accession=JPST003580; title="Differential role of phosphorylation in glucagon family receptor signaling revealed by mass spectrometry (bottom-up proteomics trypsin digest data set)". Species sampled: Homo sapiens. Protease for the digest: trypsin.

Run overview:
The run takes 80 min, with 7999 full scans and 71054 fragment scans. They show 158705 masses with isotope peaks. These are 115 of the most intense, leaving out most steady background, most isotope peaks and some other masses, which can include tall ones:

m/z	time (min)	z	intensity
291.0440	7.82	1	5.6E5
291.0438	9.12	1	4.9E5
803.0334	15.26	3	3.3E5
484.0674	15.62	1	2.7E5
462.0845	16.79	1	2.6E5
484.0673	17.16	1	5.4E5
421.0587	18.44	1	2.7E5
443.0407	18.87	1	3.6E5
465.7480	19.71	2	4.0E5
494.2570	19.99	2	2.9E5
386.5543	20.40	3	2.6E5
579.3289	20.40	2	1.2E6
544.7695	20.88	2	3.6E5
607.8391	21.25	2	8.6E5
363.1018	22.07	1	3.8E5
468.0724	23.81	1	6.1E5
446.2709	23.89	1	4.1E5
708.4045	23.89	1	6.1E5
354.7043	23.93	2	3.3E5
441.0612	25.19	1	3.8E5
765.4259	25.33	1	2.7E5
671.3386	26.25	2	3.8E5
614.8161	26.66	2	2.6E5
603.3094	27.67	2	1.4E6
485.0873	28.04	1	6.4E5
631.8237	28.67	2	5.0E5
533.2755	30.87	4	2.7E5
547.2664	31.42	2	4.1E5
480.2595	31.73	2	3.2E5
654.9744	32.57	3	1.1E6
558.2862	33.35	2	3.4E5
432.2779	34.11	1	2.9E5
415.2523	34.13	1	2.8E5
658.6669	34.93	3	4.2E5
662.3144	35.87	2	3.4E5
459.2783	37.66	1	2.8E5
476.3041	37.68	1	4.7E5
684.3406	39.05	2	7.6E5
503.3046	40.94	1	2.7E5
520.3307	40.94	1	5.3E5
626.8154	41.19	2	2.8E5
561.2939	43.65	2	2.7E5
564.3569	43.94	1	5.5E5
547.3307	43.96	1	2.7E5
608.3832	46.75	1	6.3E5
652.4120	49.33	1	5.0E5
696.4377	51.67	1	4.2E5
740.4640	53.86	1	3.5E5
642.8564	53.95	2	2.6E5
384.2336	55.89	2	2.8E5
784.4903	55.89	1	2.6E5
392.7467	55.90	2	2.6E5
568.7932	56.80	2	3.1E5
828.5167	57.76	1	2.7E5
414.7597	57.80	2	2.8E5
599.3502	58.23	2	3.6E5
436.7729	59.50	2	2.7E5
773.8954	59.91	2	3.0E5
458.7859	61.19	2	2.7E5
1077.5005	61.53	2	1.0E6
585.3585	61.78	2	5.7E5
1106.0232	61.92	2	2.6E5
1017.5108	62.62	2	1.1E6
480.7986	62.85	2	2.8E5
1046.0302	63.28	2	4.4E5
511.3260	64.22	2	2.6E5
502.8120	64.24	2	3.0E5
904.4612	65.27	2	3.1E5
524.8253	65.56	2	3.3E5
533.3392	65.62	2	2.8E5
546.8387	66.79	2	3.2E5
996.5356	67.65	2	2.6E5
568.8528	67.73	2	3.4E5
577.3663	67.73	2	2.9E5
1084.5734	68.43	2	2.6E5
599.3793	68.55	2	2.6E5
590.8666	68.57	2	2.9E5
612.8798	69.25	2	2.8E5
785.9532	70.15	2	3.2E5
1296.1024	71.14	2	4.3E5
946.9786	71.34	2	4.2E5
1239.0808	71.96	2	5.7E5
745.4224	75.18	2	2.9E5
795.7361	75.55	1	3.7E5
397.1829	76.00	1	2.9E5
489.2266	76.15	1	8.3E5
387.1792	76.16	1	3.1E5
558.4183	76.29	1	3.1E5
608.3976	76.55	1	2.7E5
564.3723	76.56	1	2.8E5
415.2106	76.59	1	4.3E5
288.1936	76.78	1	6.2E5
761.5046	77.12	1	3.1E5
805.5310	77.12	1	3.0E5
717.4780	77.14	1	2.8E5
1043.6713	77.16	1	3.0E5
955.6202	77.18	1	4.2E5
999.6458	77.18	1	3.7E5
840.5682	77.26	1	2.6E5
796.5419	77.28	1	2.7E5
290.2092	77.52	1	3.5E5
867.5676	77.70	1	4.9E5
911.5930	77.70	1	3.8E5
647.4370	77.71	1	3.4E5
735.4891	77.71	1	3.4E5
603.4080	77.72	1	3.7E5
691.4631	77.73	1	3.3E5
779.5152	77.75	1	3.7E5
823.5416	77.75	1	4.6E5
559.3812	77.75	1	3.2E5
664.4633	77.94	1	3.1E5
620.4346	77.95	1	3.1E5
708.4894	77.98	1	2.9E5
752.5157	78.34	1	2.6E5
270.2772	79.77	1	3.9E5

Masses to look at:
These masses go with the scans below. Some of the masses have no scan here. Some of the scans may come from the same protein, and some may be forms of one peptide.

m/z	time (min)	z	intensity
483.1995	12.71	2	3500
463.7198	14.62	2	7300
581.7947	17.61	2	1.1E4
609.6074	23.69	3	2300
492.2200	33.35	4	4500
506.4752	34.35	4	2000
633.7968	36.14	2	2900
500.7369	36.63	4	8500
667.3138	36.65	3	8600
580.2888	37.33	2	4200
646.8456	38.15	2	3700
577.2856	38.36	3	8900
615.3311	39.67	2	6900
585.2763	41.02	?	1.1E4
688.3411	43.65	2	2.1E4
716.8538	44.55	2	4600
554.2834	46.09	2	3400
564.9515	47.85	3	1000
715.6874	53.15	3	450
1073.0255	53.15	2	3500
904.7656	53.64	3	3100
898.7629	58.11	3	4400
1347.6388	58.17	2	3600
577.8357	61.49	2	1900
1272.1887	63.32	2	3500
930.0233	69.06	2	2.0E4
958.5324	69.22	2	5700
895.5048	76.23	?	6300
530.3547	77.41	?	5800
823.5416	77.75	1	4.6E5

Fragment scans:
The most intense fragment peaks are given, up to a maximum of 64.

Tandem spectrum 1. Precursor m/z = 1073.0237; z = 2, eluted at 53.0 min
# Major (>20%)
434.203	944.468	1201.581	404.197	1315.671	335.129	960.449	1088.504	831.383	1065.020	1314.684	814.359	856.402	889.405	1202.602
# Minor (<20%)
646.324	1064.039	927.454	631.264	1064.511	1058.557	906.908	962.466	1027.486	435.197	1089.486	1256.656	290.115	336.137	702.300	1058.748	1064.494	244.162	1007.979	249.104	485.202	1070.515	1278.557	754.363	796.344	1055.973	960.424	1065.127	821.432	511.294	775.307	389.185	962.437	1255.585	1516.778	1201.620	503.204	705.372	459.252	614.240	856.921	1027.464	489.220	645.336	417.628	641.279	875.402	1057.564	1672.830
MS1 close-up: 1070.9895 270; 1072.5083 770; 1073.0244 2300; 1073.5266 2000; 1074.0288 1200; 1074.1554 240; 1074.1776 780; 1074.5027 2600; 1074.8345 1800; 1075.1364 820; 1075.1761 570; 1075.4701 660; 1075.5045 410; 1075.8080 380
Proposed peptides:
* ANTESQSLILQANEELC(+57.02)PK: almost certain, 99%
Labelled peaks: y_2 = 244.162 | y_3 = 404.197 | b_5-H2O = 485.202 | b_5 = 503.204 | b_6-NH3 = 614.240 | b_6 = 631.264 | y_5 = 646.324 | y_12-H2O^2+ = 705.372 | b_8-NH3 = 814.359 | b_8 = 831.383 | y_15-NH3^2+ = 856.921 | y_7 = 889.405 | b_9-NH3 = 927.454 | b_9 = 944.468 | y_8 = 960.449 | b_10 = 1057.564 | precursor-H2O^2+ = 1064.039 | precursor-NH3^2+ = 1064.511 | precursor-NH3^2+ 13C = 1065.020 | y_9-H2O = 1070.515 | y_9 = 1088.504 | y_10 = 1201.581 | b_12 = 1256.656 | y_11 = 1314.684

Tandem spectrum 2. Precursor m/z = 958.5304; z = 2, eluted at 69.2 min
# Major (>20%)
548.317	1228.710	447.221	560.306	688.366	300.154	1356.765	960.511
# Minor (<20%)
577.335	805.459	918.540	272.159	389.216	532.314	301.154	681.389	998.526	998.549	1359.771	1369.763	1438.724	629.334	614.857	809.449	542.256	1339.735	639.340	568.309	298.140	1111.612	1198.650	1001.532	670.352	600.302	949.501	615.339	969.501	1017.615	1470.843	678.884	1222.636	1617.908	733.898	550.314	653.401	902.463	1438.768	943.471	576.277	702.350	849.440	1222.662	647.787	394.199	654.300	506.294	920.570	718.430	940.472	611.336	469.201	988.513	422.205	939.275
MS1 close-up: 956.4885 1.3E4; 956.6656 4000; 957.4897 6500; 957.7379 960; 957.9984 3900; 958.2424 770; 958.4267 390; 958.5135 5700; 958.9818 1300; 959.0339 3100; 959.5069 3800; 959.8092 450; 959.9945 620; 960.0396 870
Proposed peptides:
* (+57.02)-LEFIQPNVISGIPIYR: more likely than not, 75%
Labelled peaks: a_2 = 272.159 | b_2 = 300.154 | FIQ internal = 389.216 | b_3 = 447.221 | a_4 = 532.314 | y_4 = 548.317 | b_4 = 560.306 | PNVISG internal = 568.309 | y_11^2+ = 614.857 | b_5-H2O = 670.352 | y_12^2+ = 678.884 | b_5 = 688.366 | y_6 = 718.430 | y_7 = 805.459 | y_8 = 918.540 | b_8 = 998.526 | y_9 = 1017.615 | b_9 = 1111.612 | b_10 = 1198.650 | y_11 = 1228.710 | y_12-NH3 = 1339.735 | y_12 = 1356.765

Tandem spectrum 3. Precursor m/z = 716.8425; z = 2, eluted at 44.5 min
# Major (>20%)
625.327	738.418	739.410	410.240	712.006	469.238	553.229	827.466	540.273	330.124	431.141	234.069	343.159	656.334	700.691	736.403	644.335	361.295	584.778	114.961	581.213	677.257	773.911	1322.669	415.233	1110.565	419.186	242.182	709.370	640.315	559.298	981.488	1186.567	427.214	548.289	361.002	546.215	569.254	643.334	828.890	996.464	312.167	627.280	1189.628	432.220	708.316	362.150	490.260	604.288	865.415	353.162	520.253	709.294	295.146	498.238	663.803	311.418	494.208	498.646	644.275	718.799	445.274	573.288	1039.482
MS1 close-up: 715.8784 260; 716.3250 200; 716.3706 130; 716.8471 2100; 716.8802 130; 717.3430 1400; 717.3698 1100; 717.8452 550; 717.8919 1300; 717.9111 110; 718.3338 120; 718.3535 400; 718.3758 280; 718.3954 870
Proposed peptides: no peptide assigned

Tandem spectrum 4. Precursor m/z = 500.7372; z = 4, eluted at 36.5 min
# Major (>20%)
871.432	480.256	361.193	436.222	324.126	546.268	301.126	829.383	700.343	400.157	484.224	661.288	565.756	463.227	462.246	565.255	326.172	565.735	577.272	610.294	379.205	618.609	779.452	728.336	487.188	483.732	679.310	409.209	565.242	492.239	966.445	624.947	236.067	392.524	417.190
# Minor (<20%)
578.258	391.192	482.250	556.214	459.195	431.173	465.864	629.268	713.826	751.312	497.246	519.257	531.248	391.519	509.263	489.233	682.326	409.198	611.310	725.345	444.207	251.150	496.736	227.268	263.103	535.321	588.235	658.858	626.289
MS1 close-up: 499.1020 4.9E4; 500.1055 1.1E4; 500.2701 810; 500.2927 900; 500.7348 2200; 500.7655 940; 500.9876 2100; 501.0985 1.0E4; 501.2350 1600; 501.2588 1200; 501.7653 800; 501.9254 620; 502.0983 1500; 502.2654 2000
Proposed peptides:
* HLQTYGEHYPLDHFDK: almost certain, 99%
Labelled peaks: b_2 = 251.150 | FD internal = 263.103 | PLD internal = 326.172 | b_3-H2O = 361.193 | b_3 = 379.205 | y_9^3+ = 391.192 | y_3 = 409.209 | y_7^2+ = 436.222 | b_4-H2O = 462.246 | b_4-NH3 = 463.227 | b_4 = 480.256 | b_8^2+ = 483.732 | YPLD internal = 489.233 | b_13^3+ = 531.248 | y_4 = 546.268 | b_9^2+ = 565.255 | b_9^2+ 13C = 565.756 | y_9-H2O^2+ = 577.272 | b_15^3+ = 618.609 | b_5-NH3 = 626.289 | y_5 = 661.288 | y_11^2+ = 679.310 | b_6-H2O = 682.326 | b_6 = 700.343 | b_7 = 829.383 | y_7 = 871.432 | b_8 = 966.445

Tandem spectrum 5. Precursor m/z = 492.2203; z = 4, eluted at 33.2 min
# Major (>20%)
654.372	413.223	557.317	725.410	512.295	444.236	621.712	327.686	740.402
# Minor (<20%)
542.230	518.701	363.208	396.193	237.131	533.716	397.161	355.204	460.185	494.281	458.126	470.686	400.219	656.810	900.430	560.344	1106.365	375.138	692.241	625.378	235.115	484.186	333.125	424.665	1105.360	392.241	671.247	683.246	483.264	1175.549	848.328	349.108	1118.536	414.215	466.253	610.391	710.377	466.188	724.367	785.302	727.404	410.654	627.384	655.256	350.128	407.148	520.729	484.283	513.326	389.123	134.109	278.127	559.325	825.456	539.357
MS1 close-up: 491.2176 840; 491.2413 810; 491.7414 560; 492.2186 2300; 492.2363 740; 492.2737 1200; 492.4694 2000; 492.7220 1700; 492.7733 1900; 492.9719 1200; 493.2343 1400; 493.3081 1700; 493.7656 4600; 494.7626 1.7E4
Proposed peptides:
* VHC(+57.02)C(+57.02)PHGAFC(+57.02)DLVHTR: almost certain, 99%
Labelled peaks: b_2 = 237.131 | y_3-NH3 = 396.193 | b_3 = 397.161 | y_3 = 413.223 | b_7^2+ = 424.665 | HC(+57.02)C(+57.02) internal = 458.126 | b_8^2+ = 460.185 | y_4-H2O = 494.281 | y_4 = 512.295 | b_9^2+ = 533.716 | y_5 = 625.378 | y_11^2+ = 656.810 | b_11^2+ = 671.247 | y_6 = 740.402 | b_7 = 848.328 | y_7 = 900.430 | y_9 = 1118.536 | y_10 = 1175.549

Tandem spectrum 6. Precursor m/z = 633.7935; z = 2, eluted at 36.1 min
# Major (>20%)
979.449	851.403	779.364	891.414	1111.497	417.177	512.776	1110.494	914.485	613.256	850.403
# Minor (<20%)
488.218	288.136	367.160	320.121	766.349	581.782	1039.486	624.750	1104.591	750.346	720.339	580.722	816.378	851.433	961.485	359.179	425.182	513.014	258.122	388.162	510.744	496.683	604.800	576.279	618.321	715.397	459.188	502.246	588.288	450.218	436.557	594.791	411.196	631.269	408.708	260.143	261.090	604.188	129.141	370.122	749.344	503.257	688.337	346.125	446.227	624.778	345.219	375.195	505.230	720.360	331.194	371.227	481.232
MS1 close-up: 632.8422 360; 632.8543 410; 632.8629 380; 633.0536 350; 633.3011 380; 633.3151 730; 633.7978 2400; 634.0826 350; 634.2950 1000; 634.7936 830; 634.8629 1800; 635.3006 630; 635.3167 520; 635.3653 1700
Proposed peptides:
* (+57.02)-VMEAFEQAER: highly likely, 85%
Labelled peaks: a_2 = 260.143 | b_2 = 288.136 | y_3 = 375.195 | b_3 = 417.177 | y_8-H2O^2+ = 481.232 | b_4 = 488.218 | y_4 = 503.257 | precursor-H2O^2+ = 624.778 | y_6 = 779.364 | y_7 = 850.403 | y_8 = 979.449 | y_9 = 1110.494 | y_9 13C = 1111.497

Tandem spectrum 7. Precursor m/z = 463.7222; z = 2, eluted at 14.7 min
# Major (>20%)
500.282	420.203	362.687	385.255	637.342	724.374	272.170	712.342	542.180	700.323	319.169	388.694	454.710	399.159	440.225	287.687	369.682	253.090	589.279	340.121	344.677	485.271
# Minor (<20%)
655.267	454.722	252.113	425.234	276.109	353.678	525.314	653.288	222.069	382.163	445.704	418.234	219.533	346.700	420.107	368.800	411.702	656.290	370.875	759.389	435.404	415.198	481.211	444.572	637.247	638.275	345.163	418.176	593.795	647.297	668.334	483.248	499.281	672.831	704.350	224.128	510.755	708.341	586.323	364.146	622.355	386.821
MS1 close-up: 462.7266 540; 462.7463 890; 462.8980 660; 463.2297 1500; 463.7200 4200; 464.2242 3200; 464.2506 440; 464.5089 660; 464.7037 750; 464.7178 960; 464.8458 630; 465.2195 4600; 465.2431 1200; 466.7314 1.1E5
Proposed peptides:
* SDSHDIPR: almost certain, 99%
Labelled peaks: y_2 = 272.170 | y_5^2+ = 319.169 | y_6-H2O^2+ = 353.678 | y_6^2+ = 362.687 | y_3 = 385.255 | y_7^2+ = 420.203 | precursor-H2O^2+ = 454.710 | y_4-NH3 = 483.248 | y_4 = 500.282 | b_5 = 542.180 | b_6-H2O = 637.247 | y_5 = 637.342 | b_6 = 655.267 | y_6 = 724.374

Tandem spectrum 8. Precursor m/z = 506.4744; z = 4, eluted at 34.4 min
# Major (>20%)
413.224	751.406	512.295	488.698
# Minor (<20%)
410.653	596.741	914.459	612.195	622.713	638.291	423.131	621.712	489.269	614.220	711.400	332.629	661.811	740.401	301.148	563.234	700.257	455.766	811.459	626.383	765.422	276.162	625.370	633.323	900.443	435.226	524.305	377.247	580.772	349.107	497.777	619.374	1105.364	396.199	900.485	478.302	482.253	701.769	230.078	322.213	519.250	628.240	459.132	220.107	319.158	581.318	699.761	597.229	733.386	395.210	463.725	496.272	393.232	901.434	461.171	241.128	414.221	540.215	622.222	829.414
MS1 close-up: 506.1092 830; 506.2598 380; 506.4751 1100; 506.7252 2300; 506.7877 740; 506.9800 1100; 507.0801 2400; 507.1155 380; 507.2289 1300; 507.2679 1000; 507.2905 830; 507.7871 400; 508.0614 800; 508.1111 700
Relative to scan 5, the neutral mass is about 57.02 Da heavier. Shared peaks include scan 5's y_3, y_4, y_5, y_6 and y_7. Moved by the same mass, divided by the ion's charge: that scan's b_8^2+ to 488.698, b_11^2+ to 699.761.
Proposed peptides:
* (+57.02)-VHC(+57.02)C(+57.02)PHGAFC(+57.02)DLVHTR: about even, 60%
* VH(+57.02)C(+57.02)C(+57.02)PHGAFC(+57.02)DLVHTR: less likely, 5%
Positional isomers that this scan does not fully resolve.
Labelled peaks (best match): y_2 = 276.162 | y_3-H2O = 395.210 | y_3-NH3 = 396.199 | y_3 = 413.224 | FC(+57.02)D internal = 423.131 | b_8^2+ = 488.698 | y_4 = 512.295 | b_4 = 614.220 | y_5 = 625.370 | b_11^2+ = 699.761 | b_11^2+ 13C = 700.257 | y_6 = 740.401 | y_7 = 900.443

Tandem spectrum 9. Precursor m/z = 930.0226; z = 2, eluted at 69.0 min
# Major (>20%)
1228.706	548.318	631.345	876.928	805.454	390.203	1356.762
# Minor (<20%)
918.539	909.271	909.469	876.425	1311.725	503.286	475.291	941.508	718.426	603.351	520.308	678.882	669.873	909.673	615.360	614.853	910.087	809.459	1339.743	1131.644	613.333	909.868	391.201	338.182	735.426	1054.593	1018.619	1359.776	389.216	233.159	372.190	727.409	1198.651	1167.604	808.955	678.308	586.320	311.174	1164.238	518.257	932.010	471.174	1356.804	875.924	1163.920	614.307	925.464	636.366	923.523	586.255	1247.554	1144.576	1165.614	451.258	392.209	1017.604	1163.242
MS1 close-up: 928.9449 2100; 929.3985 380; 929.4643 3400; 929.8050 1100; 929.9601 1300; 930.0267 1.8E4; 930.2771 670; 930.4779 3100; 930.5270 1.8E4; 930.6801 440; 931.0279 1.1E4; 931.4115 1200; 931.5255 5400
Proposed peptides:
* LEFIQPNVISGIPIYR: almost certain, 99%
Labelled peaks: y_2 = 338.182 | b_3-H2O = 372.190 | FIQ internal = 389.216 | b_3 = 390.203 | a_4 = 475.291 | b_4 = 503.286 | EFIQ internal = 518.257 | y_4 = 548.318 | a_5 = 603.351 | b_5-H2O = 613.333 | y_11^2+ = 614.853 | y_11^2+ 13C = 615.360 | b_5 = 631.345 | y_12-H2O^2+ = 669.873 | y_12^2+ = 678.882 | y_6 = 718.426 | y_13^2+ = 735.426 | y_7 = 805.454 | y_14^2+ = 808.955 | y_14^2+ 13C = 809.459 | y_8 = 918.539 | b_8 = 941.508 | y_9 = 1017.604 | b_9 = 1054.593 | y_10 = 1131.644 | b_11 = 1198.651 | y_11 = 1228.706 | b_12 = 1311.725 | y_12-NH3 = 1339.743 | y_12 = 1356.762

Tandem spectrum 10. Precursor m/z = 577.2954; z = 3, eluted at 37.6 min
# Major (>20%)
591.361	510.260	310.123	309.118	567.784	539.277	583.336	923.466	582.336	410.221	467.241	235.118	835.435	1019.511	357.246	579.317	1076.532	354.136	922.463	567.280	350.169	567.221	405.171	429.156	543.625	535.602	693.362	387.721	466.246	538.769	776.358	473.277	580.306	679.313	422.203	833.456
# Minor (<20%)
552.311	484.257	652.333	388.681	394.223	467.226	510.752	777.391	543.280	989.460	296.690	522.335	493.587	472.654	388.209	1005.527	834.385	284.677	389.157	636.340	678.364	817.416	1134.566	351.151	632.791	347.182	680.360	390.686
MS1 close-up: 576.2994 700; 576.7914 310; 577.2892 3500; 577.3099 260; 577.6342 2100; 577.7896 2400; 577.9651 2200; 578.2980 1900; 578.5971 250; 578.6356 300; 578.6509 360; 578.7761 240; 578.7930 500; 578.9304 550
Proposed peptides: none found

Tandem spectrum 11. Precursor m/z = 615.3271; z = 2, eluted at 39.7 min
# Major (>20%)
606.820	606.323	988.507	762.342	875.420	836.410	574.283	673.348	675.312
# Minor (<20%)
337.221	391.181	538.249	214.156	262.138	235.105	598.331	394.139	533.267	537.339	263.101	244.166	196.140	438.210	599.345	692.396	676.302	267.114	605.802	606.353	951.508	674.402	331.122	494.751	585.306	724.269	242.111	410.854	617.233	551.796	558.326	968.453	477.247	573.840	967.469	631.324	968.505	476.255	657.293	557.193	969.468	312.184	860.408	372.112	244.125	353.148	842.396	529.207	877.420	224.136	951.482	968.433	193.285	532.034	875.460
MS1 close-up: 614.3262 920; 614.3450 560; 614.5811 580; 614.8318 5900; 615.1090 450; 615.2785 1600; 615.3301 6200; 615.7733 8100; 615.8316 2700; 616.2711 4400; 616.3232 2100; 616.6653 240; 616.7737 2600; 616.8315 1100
Proposed peptides:
* QIILSHFEDK: almost certain, 99%
Labelled peaks: a_2 = 214.156 | b_2-H2O = 224.136 | y_2-H2O = 244.125 | y_2 = 262.138 | b_3-H2O = 337.221 | y_3 = 391.181 | y_7^2+ = 438.210 | b_8-NH3^2+ = 476.255 | y_8^2+ = 494.751 | b_9-H2O^2+ = 533.267 | b_5-H2O = 537.339 | y_4 = 538.249 | precursor-H2O^2+ = 606.323 | precursor-NH3^2+ = 606.820 | y_5-H2O = 657.293 | b_6-H2O = 674.402 | y_5 = 675.312 | b_6 = 692.396 | y_6 = 762.342 | y_7 = 875.420 | b_8-NH3 = 951.482 | b_8 = 968.505 | y_8 = 988.507

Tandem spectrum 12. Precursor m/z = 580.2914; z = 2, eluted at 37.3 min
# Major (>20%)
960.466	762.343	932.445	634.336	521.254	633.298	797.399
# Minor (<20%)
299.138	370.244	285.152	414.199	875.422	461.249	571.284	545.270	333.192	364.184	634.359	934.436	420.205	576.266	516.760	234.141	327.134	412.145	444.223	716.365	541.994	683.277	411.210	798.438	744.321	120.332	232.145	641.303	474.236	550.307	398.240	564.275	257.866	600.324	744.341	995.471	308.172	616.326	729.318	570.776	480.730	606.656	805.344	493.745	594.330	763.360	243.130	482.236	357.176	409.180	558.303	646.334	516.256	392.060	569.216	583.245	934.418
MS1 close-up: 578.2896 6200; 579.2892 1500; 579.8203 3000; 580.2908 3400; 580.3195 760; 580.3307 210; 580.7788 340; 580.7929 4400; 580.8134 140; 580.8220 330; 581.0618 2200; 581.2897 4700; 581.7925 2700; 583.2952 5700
Proposed peptides:
* AGVGIEGDQWK: almost certain, 99%
Labelled peaks: b_4 = 285.152 | y_2 = 333.192 | GIEG internal = 357.176 | a_5 = 370.244 | b_5 = 398.240 | y_3-NH3 = 444.223 | y_3 = 461.249 | y_9^2+ = 516.256 | precursor-H2O^2+ = 571.284 | y_5 = 633.298 | y_6-H2O = 744.321 | y_6 = 762.343 | y_7 = 875.422 | y_8 = 932.445
Probable co-eluting peptide: SIYYITGESK/2 at m/z 580.79, with b_3 = 364.184 | y_4 = 420.205 | y_5 = 521.254 | y_6 = 634.336 | y_7 = 797.399 | y_8 = 960.466

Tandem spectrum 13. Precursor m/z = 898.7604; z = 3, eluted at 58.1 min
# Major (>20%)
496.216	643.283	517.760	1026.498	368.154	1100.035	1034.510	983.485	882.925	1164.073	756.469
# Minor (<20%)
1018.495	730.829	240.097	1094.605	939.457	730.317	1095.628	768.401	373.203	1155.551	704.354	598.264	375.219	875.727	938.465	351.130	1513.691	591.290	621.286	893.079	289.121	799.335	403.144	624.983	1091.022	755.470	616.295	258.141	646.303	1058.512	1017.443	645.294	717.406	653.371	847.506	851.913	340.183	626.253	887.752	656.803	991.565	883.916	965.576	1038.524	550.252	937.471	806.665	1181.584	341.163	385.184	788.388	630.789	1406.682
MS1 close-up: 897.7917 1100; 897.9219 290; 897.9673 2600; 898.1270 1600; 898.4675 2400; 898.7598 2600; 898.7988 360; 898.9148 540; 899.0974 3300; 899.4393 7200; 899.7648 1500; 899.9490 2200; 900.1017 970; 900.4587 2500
Proposed peptides:
* (-17.03)-QQQQFSSLDDKPQFPGASAEFIDK: almost certain, 99%
Labelled peaks: b_2 = 240.097 | b_3-NH3 = 351.130 | b_3 = 368.154 | y_3 = 375.219 | QQQ internal = 385.184 | b_4 = 496.216 | y_10^2+ = 517.760 | y_11^2+ = 591.290 | b_5-NH3 = 626.253 | b_5 = 643.283 | y_6-H2O = 704.354 | b_6 = 730.317 | b_7-H2O = 799.335 | y_16^2+ = 882.925 | precursor-NH3^3+ = 893.079 | y_9 = 937.471 | y_17^2+ = 939.457 | y_19^2+ = 1026.498 | y_10 = 1034.510 | y_20-H2O^2+ = 1091.022 | y_20^2+ = 1100.035 | y_21-NH3^2+ = 1155.551 | y_21^2+ = 1164.073 | y_11 = 1181.584 | y_13 = 1406.682 | b_13 = 1513.691

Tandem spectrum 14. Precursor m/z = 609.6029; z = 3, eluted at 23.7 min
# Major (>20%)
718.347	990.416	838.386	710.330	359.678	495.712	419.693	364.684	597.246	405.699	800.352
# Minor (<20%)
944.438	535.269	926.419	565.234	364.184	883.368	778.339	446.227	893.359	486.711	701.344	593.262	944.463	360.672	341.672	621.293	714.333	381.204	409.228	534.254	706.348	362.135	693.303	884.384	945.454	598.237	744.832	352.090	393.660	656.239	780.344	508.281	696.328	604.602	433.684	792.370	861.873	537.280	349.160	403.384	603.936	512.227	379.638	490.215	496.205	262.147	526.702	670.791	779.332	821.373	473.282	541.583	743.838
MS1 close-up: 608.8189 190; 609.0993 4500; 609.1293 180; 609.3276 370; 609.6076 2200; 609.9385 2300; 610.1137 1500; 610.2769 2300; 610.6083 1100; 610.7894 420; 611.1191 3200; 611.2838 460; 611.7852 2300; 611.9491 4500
Proposed peptides:
* NLDSGHC(+57.02)VPEPSSSGQR: highly likely, 90%
Labelled peaks: y_7^2+ = 359.678 | b_8-NH3^2+ = 433.684 | y_5 = 534.254 | y_11-H2O^2+ = 593.262 | precursor-NH3^3+ = 603.936 | y_6 = 621.293 | y_12^2+ = 670.791 | y_7 = 718.347 | y_15^2+ = 800.352 | b_8 = 883.368 | y_9-H2O = 926.419 | y_9 = 944.438

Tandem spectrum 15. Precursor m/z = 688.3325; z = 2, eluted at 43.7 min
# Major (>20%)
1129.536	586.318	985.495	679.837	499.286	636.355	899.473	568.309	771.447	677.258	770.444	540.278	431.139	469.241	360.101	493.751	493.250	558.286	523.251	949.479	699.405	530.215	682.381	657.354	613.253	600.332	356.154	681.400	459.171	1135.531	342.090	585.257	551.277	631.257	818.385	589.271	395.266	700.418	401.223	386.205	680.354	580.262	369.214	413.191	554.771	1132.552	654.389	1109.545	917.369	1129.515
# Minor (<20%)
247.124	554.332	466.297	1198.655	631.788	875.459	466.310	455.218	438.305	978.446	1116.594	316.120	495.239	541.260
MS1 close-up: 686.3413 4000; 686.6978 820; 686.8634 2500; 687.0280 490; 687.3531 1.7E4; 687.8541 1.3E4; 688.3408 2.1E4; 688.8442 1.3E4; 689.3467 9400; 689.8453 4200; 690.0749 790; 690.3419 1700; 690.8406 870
Proposed peptides:
* IVSAQSLAEDDVE: almost certain, 99%
Labelled peaks: EDD-H2O internal = 342.090 | EDD internal = 360.101 | VSAQ internal = 386.205 | AEDD internal = 431.139 | y_4-H2O = 459.171 | b_5 = 499.286 | b_6-H2O = 568.309 | b_6 = 586.318 | y_6 = 677.258 | b_7-H2O = 681.400 | b_7-NH3 = 682.381 | b_7 = 699.405 | b_8 = 770.444 | b_9 = 899.473 | b_11 = 1129.536

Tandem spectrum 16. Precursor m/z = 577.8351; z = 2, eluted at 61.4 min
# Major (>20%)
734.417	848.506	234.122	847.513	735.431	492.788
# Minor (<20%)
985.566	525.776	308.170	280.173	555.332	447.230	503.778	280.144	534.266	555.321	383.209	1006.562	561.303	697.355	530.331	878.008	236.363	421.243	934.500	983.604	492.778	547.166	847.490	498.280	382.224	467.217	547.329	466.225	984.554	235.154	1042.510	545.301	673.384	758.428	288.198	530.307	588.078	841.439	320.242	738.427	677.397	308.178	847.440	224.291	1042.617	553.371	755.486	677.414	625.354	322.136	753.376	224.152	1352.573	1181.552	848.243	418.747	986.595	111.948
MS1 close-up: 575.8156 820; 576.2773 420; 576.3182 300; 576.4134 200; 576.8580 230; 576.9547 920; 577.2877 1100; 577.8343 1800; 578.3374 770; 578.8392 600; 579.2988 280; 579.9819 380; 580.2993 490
Proposed peptides:
* (+57.02)-LHLGFIEIR: highly likely, 85%
Labelled peaks: a_2 = 280.173 | y_2 = 288.198 | b_2 = 308.170 | y_8^2+ = 492.788 | y_4 = 530.331 | b_5 = 625.354 | y_5 = 677.397 | y_6 = 734.417 | b_6 = 738.427 | y_7 = 847.513 | y_8 = 984.554

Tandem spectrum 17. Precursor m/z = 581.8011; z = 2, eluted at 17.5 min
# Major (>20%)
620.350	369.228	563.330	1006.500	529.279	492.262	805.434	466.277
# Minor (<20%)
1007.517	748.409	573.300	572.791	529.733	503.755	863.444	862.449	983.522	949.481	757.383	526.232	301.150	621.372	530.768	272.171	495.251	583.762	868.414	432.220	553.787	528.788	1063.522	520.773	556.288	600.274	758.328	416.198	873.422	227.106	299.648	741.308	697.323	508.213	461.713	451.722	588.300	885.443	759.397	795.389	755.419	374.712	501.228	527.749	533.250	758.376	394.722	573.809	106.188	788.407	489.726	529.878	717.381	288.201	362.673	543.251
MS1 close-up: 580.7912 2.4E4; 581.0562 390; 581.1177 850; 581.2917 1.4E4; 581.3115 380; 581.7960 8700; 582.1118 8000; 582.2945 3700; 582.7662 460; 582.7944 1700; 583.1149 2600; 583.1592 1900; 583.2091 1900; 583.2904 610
Proposed peptides:
* GVGSGGQGPPPPR: almost certain, 99%
Labelled peaks: y_2 = 272.171 | b_4 = 301.150 | y_3 = 369.228 | y_7^2+ = 374.712 | y_4 = 466.277 | y_11^2+ = 503.755 | b_7-NH3 = 526.232 | b_7 = 543.251 | y_5 = 563.330 | precursor-H2O^2+ = 572.791 | b_8 = 600.274 | y_6 = 620.350 | b_9 = 697.323 | y_7 = 748.409 | y_8-NH3 = 788.407 | y_8 = 805.434 | y_9 = 862.449 | b_11-H2O = 873.422 | y_10 = 949.481 | y_11 = 1006.500

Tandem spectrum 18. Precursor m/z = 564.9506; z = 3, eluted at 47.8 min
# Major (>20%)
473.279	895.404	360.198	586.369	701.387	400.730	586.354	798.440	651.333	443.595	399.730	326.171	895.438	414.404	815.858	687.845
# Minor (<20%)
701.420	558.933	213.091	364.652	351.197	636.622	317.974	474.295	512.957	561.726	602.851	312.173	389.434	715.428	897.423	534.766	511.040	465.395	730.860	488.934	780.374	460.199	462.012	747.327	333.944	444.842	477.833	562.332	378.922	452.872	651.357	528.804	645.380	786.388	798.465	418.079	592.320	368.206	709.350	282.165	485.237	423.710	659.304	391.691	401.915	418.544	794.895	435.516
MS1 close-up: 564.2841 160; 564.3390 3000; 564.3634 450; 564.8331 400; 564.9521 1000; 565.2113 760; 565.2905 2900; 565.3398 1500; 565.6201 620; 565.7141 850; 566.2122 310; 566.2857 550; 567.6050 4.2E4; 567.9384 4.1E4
Proposed peptides:
* (+57.02)-GPRPWEDPDLLQGR: more likely than not, 65%
Labelled peaks: b_5^2+ = 326.171 | y_6^2+ = 351.197 | y_3 = 360.198 | b_3 = 368.206 | y_7^2+ = 399.730 | y_4 = 473.279 | y_5 = 586.369 | b_5 = 651.333 | y_6 = 701.387 | b_6 = 780.374 | y_7 = 798.440 | b_7 = 895.404

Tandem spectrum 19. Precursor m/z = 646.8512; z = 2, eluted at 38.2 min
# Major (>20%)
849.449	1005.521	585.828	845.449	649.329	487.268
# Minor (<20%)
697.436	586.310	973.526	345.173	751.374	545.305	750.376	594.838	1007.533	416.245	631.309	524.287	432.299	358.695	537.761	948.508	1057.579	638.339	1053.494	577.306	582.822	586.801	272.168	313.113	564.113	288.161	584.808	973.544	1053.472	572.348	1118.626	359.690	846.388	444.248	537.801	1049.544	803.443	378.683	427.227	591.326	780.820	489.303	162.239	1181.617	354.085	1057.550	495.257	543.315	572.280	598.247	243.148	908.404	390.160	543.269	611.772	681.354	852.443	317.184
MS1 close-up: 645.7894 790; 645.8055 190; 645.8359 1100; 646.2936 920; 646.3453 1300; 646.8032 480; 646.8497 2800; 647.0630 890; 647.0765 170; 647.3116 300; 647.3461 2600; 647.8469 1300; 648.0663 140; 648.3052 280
Proposed peptides:
* SRSLLMWMLR: more likely than not, 80%
Labelled peaks: b_4-NH3 = 427.227 | b_4 = 444.248 | precursor-NH3^2+ = 638.339 | y_6 = 849.449 | b_8 = 1005.521 | y_8 = 1049.544

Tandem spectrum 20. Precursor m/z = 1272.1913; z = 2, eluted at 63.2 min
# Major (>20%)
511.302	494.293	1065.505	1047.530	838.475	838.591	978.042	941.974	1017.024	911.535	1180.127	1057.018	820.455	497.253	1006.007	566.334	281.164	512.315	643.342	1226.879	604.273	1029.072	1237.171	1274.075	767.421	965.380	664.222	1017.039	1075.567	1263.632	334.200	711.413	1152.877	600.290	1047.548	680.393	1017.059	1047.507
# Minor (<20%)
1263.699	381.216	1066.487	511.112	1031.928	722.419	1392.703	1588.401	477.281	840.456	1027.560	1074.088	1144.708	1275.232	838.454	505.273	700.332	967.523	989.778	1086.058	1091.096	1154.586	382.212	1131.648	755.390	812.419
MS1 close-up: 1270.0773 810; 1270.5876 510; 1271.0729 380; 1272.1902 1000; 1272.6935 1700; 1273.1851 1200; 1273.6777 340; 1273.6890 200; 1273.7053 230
Proposed peptides:
* PSLTLPASAPGPEEALTTVTVAPAPR: more likely than not, 75%
Labelled peaks: b_4-H2O = 381.216 | b_5-H2O = 494.293 | y_5 = 511.302 | b_5 = 512.315 | b_7 = 680.393 | y_7 = 711.413 | b_8 = 767.421 | b_9-H2O = 820.455 | b_9 = 838.475 | y_9 = 911.535 | y_24^2+ = 1180.127 | precursor-NH3^2+ = 1263.699

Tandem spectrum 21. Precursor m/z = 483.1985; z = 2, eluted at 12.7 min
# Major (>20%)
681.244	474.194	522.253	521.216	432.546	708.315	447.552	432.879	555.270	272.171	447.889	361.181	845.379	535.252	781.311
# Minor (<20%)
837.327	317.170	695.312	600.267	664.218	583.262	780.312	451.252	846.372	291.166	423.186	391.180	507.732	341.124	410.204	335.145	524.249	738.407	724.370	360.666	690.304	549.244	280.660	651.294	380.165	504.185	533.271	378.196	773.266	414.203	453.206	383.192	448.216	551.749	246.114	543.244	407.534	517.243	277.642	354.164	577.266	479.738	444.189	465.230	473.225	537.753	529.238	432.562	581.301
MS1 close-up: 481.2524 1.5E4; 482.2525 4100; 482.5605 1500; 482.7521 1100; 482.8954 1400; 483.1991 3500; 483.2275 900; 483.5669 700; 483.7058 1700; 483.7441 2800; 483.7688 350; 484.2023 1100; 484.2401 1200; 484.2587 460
Proposed peptides:
* QGVC(+57.02)C(+57.02)ADR: almost certain, 99%
Labelled peaks: y_5^2+ = 341.124 | y_3 = 361.181 | precursor-H2O^2+ = 474.194 | y_4-NH3 = 504.185 | y_4 = 521.216 | y_5-NH3 = 664.218 | y_5 = 681.244 | b_7-H2O = 773.266 | y_6 = 780.312 | y_7 = 837.327

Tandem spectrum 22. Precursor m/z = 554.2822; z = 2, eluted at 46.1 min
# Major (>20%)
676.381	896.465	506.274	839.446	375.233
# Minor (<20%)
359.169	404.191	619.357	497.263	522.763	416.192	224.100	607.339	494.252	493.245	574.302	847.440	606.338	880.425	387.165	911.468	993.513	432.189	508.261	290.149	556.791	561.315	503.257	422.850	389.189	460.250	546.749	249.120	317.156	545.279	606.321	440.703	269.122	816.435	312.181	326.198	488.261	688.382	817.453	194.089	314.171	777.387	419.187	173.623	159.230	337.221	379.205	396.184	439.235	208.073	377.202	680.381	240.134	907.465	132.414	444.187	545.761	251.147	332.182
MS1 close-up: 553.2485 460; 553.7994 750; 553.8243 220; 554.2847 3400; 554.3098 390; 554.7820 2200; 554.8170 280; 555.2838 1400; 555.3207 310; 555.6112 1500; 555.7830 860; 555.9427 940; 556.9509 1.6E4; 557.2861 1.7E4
Proposed peptides:
* (+57.02)-GPGYGIMSIR: highly likely, 90%
Labelled peaks: b_2-H2O = 194.089 | b_3 = 269.122 | y_3 = 375.233 | a_4 = 404.191 | b_4 = 432.189 | y_4-H2O = 488.261 | y_9^2+ = 497.263 | y_4 = 506.274 | precursor-H2O^2+ = 545.279 | precursor-NH3^2+ = 545.761 | y_5 = 619.357 | y_6 = 676.381 | y_7 = 839.446 | y_8 = 896.465 | y_9 = 993.513

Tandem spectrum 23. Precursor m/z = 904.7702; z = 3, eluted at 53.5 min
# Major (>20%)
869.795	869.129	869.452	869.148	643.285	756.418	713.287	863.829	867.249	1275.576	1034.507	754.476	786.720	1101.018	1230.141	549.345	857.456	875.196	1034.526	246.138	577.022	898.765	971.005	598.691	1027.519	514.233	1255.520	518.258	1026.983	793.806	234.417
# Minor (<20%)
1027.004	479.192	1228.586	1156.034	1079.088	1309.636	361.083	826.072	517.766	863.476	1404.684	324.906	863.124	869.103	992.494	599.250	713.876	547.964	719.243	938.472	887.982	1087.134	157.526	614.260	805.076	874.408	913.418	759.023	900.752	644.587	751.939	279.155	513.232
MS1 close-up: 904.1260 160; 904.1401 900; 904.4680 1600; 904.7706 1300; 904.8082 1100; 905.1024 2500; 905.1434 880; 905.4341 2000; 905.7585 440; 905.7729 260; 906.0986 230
Proposed peptides: unidentified

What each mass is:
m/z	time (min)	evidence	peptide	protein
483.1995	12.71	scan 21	QGVC(+57.02)C(+57.02)ADR	GRN
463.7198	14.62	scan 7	SDSHDIPR	COX15
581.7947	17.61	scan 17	GVGSGGQGPPPPR	PRRC2A
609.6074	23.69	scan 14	NLDSGHC(+57.02)VPEPSSSGQR	PRRC2A
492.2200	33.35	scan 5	VHC(+57.02)C(+57.02)PHGAFC(+57.02)DLVHTR	GRN
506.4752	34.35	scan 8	(+57.02)-VHC(+57.02)C(+57.02)PHGAFC(+57.02)DLVHTR (uncertain)	GRN, if the peptide is right
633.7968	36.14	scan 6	(+57.02)-VMEAFEQAER	BCKDHA
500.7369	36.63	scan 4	HLQTYGEHYPLDHFDK	BCKDHA
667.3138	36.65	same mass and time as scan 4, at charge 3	HLQTYGEHYPLDHFDK	BCKDHA
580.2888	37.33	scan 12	AGVGIEGDQWK	WRN
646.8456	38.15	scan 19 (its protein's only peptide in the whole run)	SRSLLMWMLR (uncertain)	NEMP2, if the peptide is right (rests on one peptide)
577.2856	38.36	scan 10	not assigned	-
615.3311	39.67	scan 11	QIILSHFEDK	WRN
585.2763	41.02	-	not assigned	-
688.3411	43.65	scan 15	IVSAQSLAEDDVE	TOMM20
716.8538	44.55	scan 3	not assigned	-
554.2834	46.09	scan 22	(+57.02)-GPGYGIMSIR	BCKDHA
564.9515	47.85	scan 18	(+57.02)-GPRPWEDPDLLQGR (uncertain)	COX16, if the peptide is right
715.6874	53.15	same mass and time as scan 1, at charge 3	ANTESQSLILQANEELC(+57.02)PK	WRN
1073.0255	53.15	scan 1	ANTESQSLILQANEELC(+57.02)PK	WRN
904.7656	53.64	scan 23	not assigned	-
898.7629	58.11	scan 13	(-17.03)-QQQQFSSLDDKPQFPGASAEFIDK	BCKDHA
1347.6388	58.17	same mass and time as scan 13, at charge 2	(-17.03)-QQQQFSSLDDKPQFPGASAEFIDK	BCKDHA
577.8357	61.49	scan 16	(+57.02)-LHLGFIEIR	LUC7L2
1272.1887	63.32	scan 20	PSLTLPASAPGPEEALTTVTVAPAPR (uncertain)	PRRC2A, if the peptide is right
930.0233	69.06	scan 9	LEFIQPNVISGIPIYR	BCKDHA
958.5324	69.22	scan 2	(+57.02)-LEFIQPNVISGIPIYR (uncertain)	BCKDHA, if the peptide is right
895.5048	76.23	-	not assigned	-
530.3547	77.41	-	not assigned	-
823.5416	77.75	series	likely a PEG-type polymer or detergent, in a series 44.026 Da apart in neutral mass	-

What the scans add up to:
- Scans 1, 11 and 12: 3 peptides of Bifunctional 3'-5' exonuclease/ATP-dependent helicase WRN (WRN, Q14191). These scans cover residues 136-146, 911-920 and 1054-1072 of its 1432 residues.
- Scans 4, 6, 9, 13 and 22: 5 peptides of 2-oxoisovalerate dehydrogenase subunit alpha, mitochondrial (BCKDHA, P12694). These scans cover residues 41-80, 288-297, 390-399 and 430-445 of its 445 residues. Scan 2 may belong here too.
- Scans 5 and 21: 2 peptides of Progranulin (GRN, P28799). These scans cover residues 162-177 and 548-555 of its 593 residues. Scan 8 may belong here too.
- Scans 14 and 17: 2 peptides of Protein PRRC2A (PRRC2A, P48634). These scans cover residues 905-917 and 1815-1831 of its 2157 residues. Scan 20 may belong here too.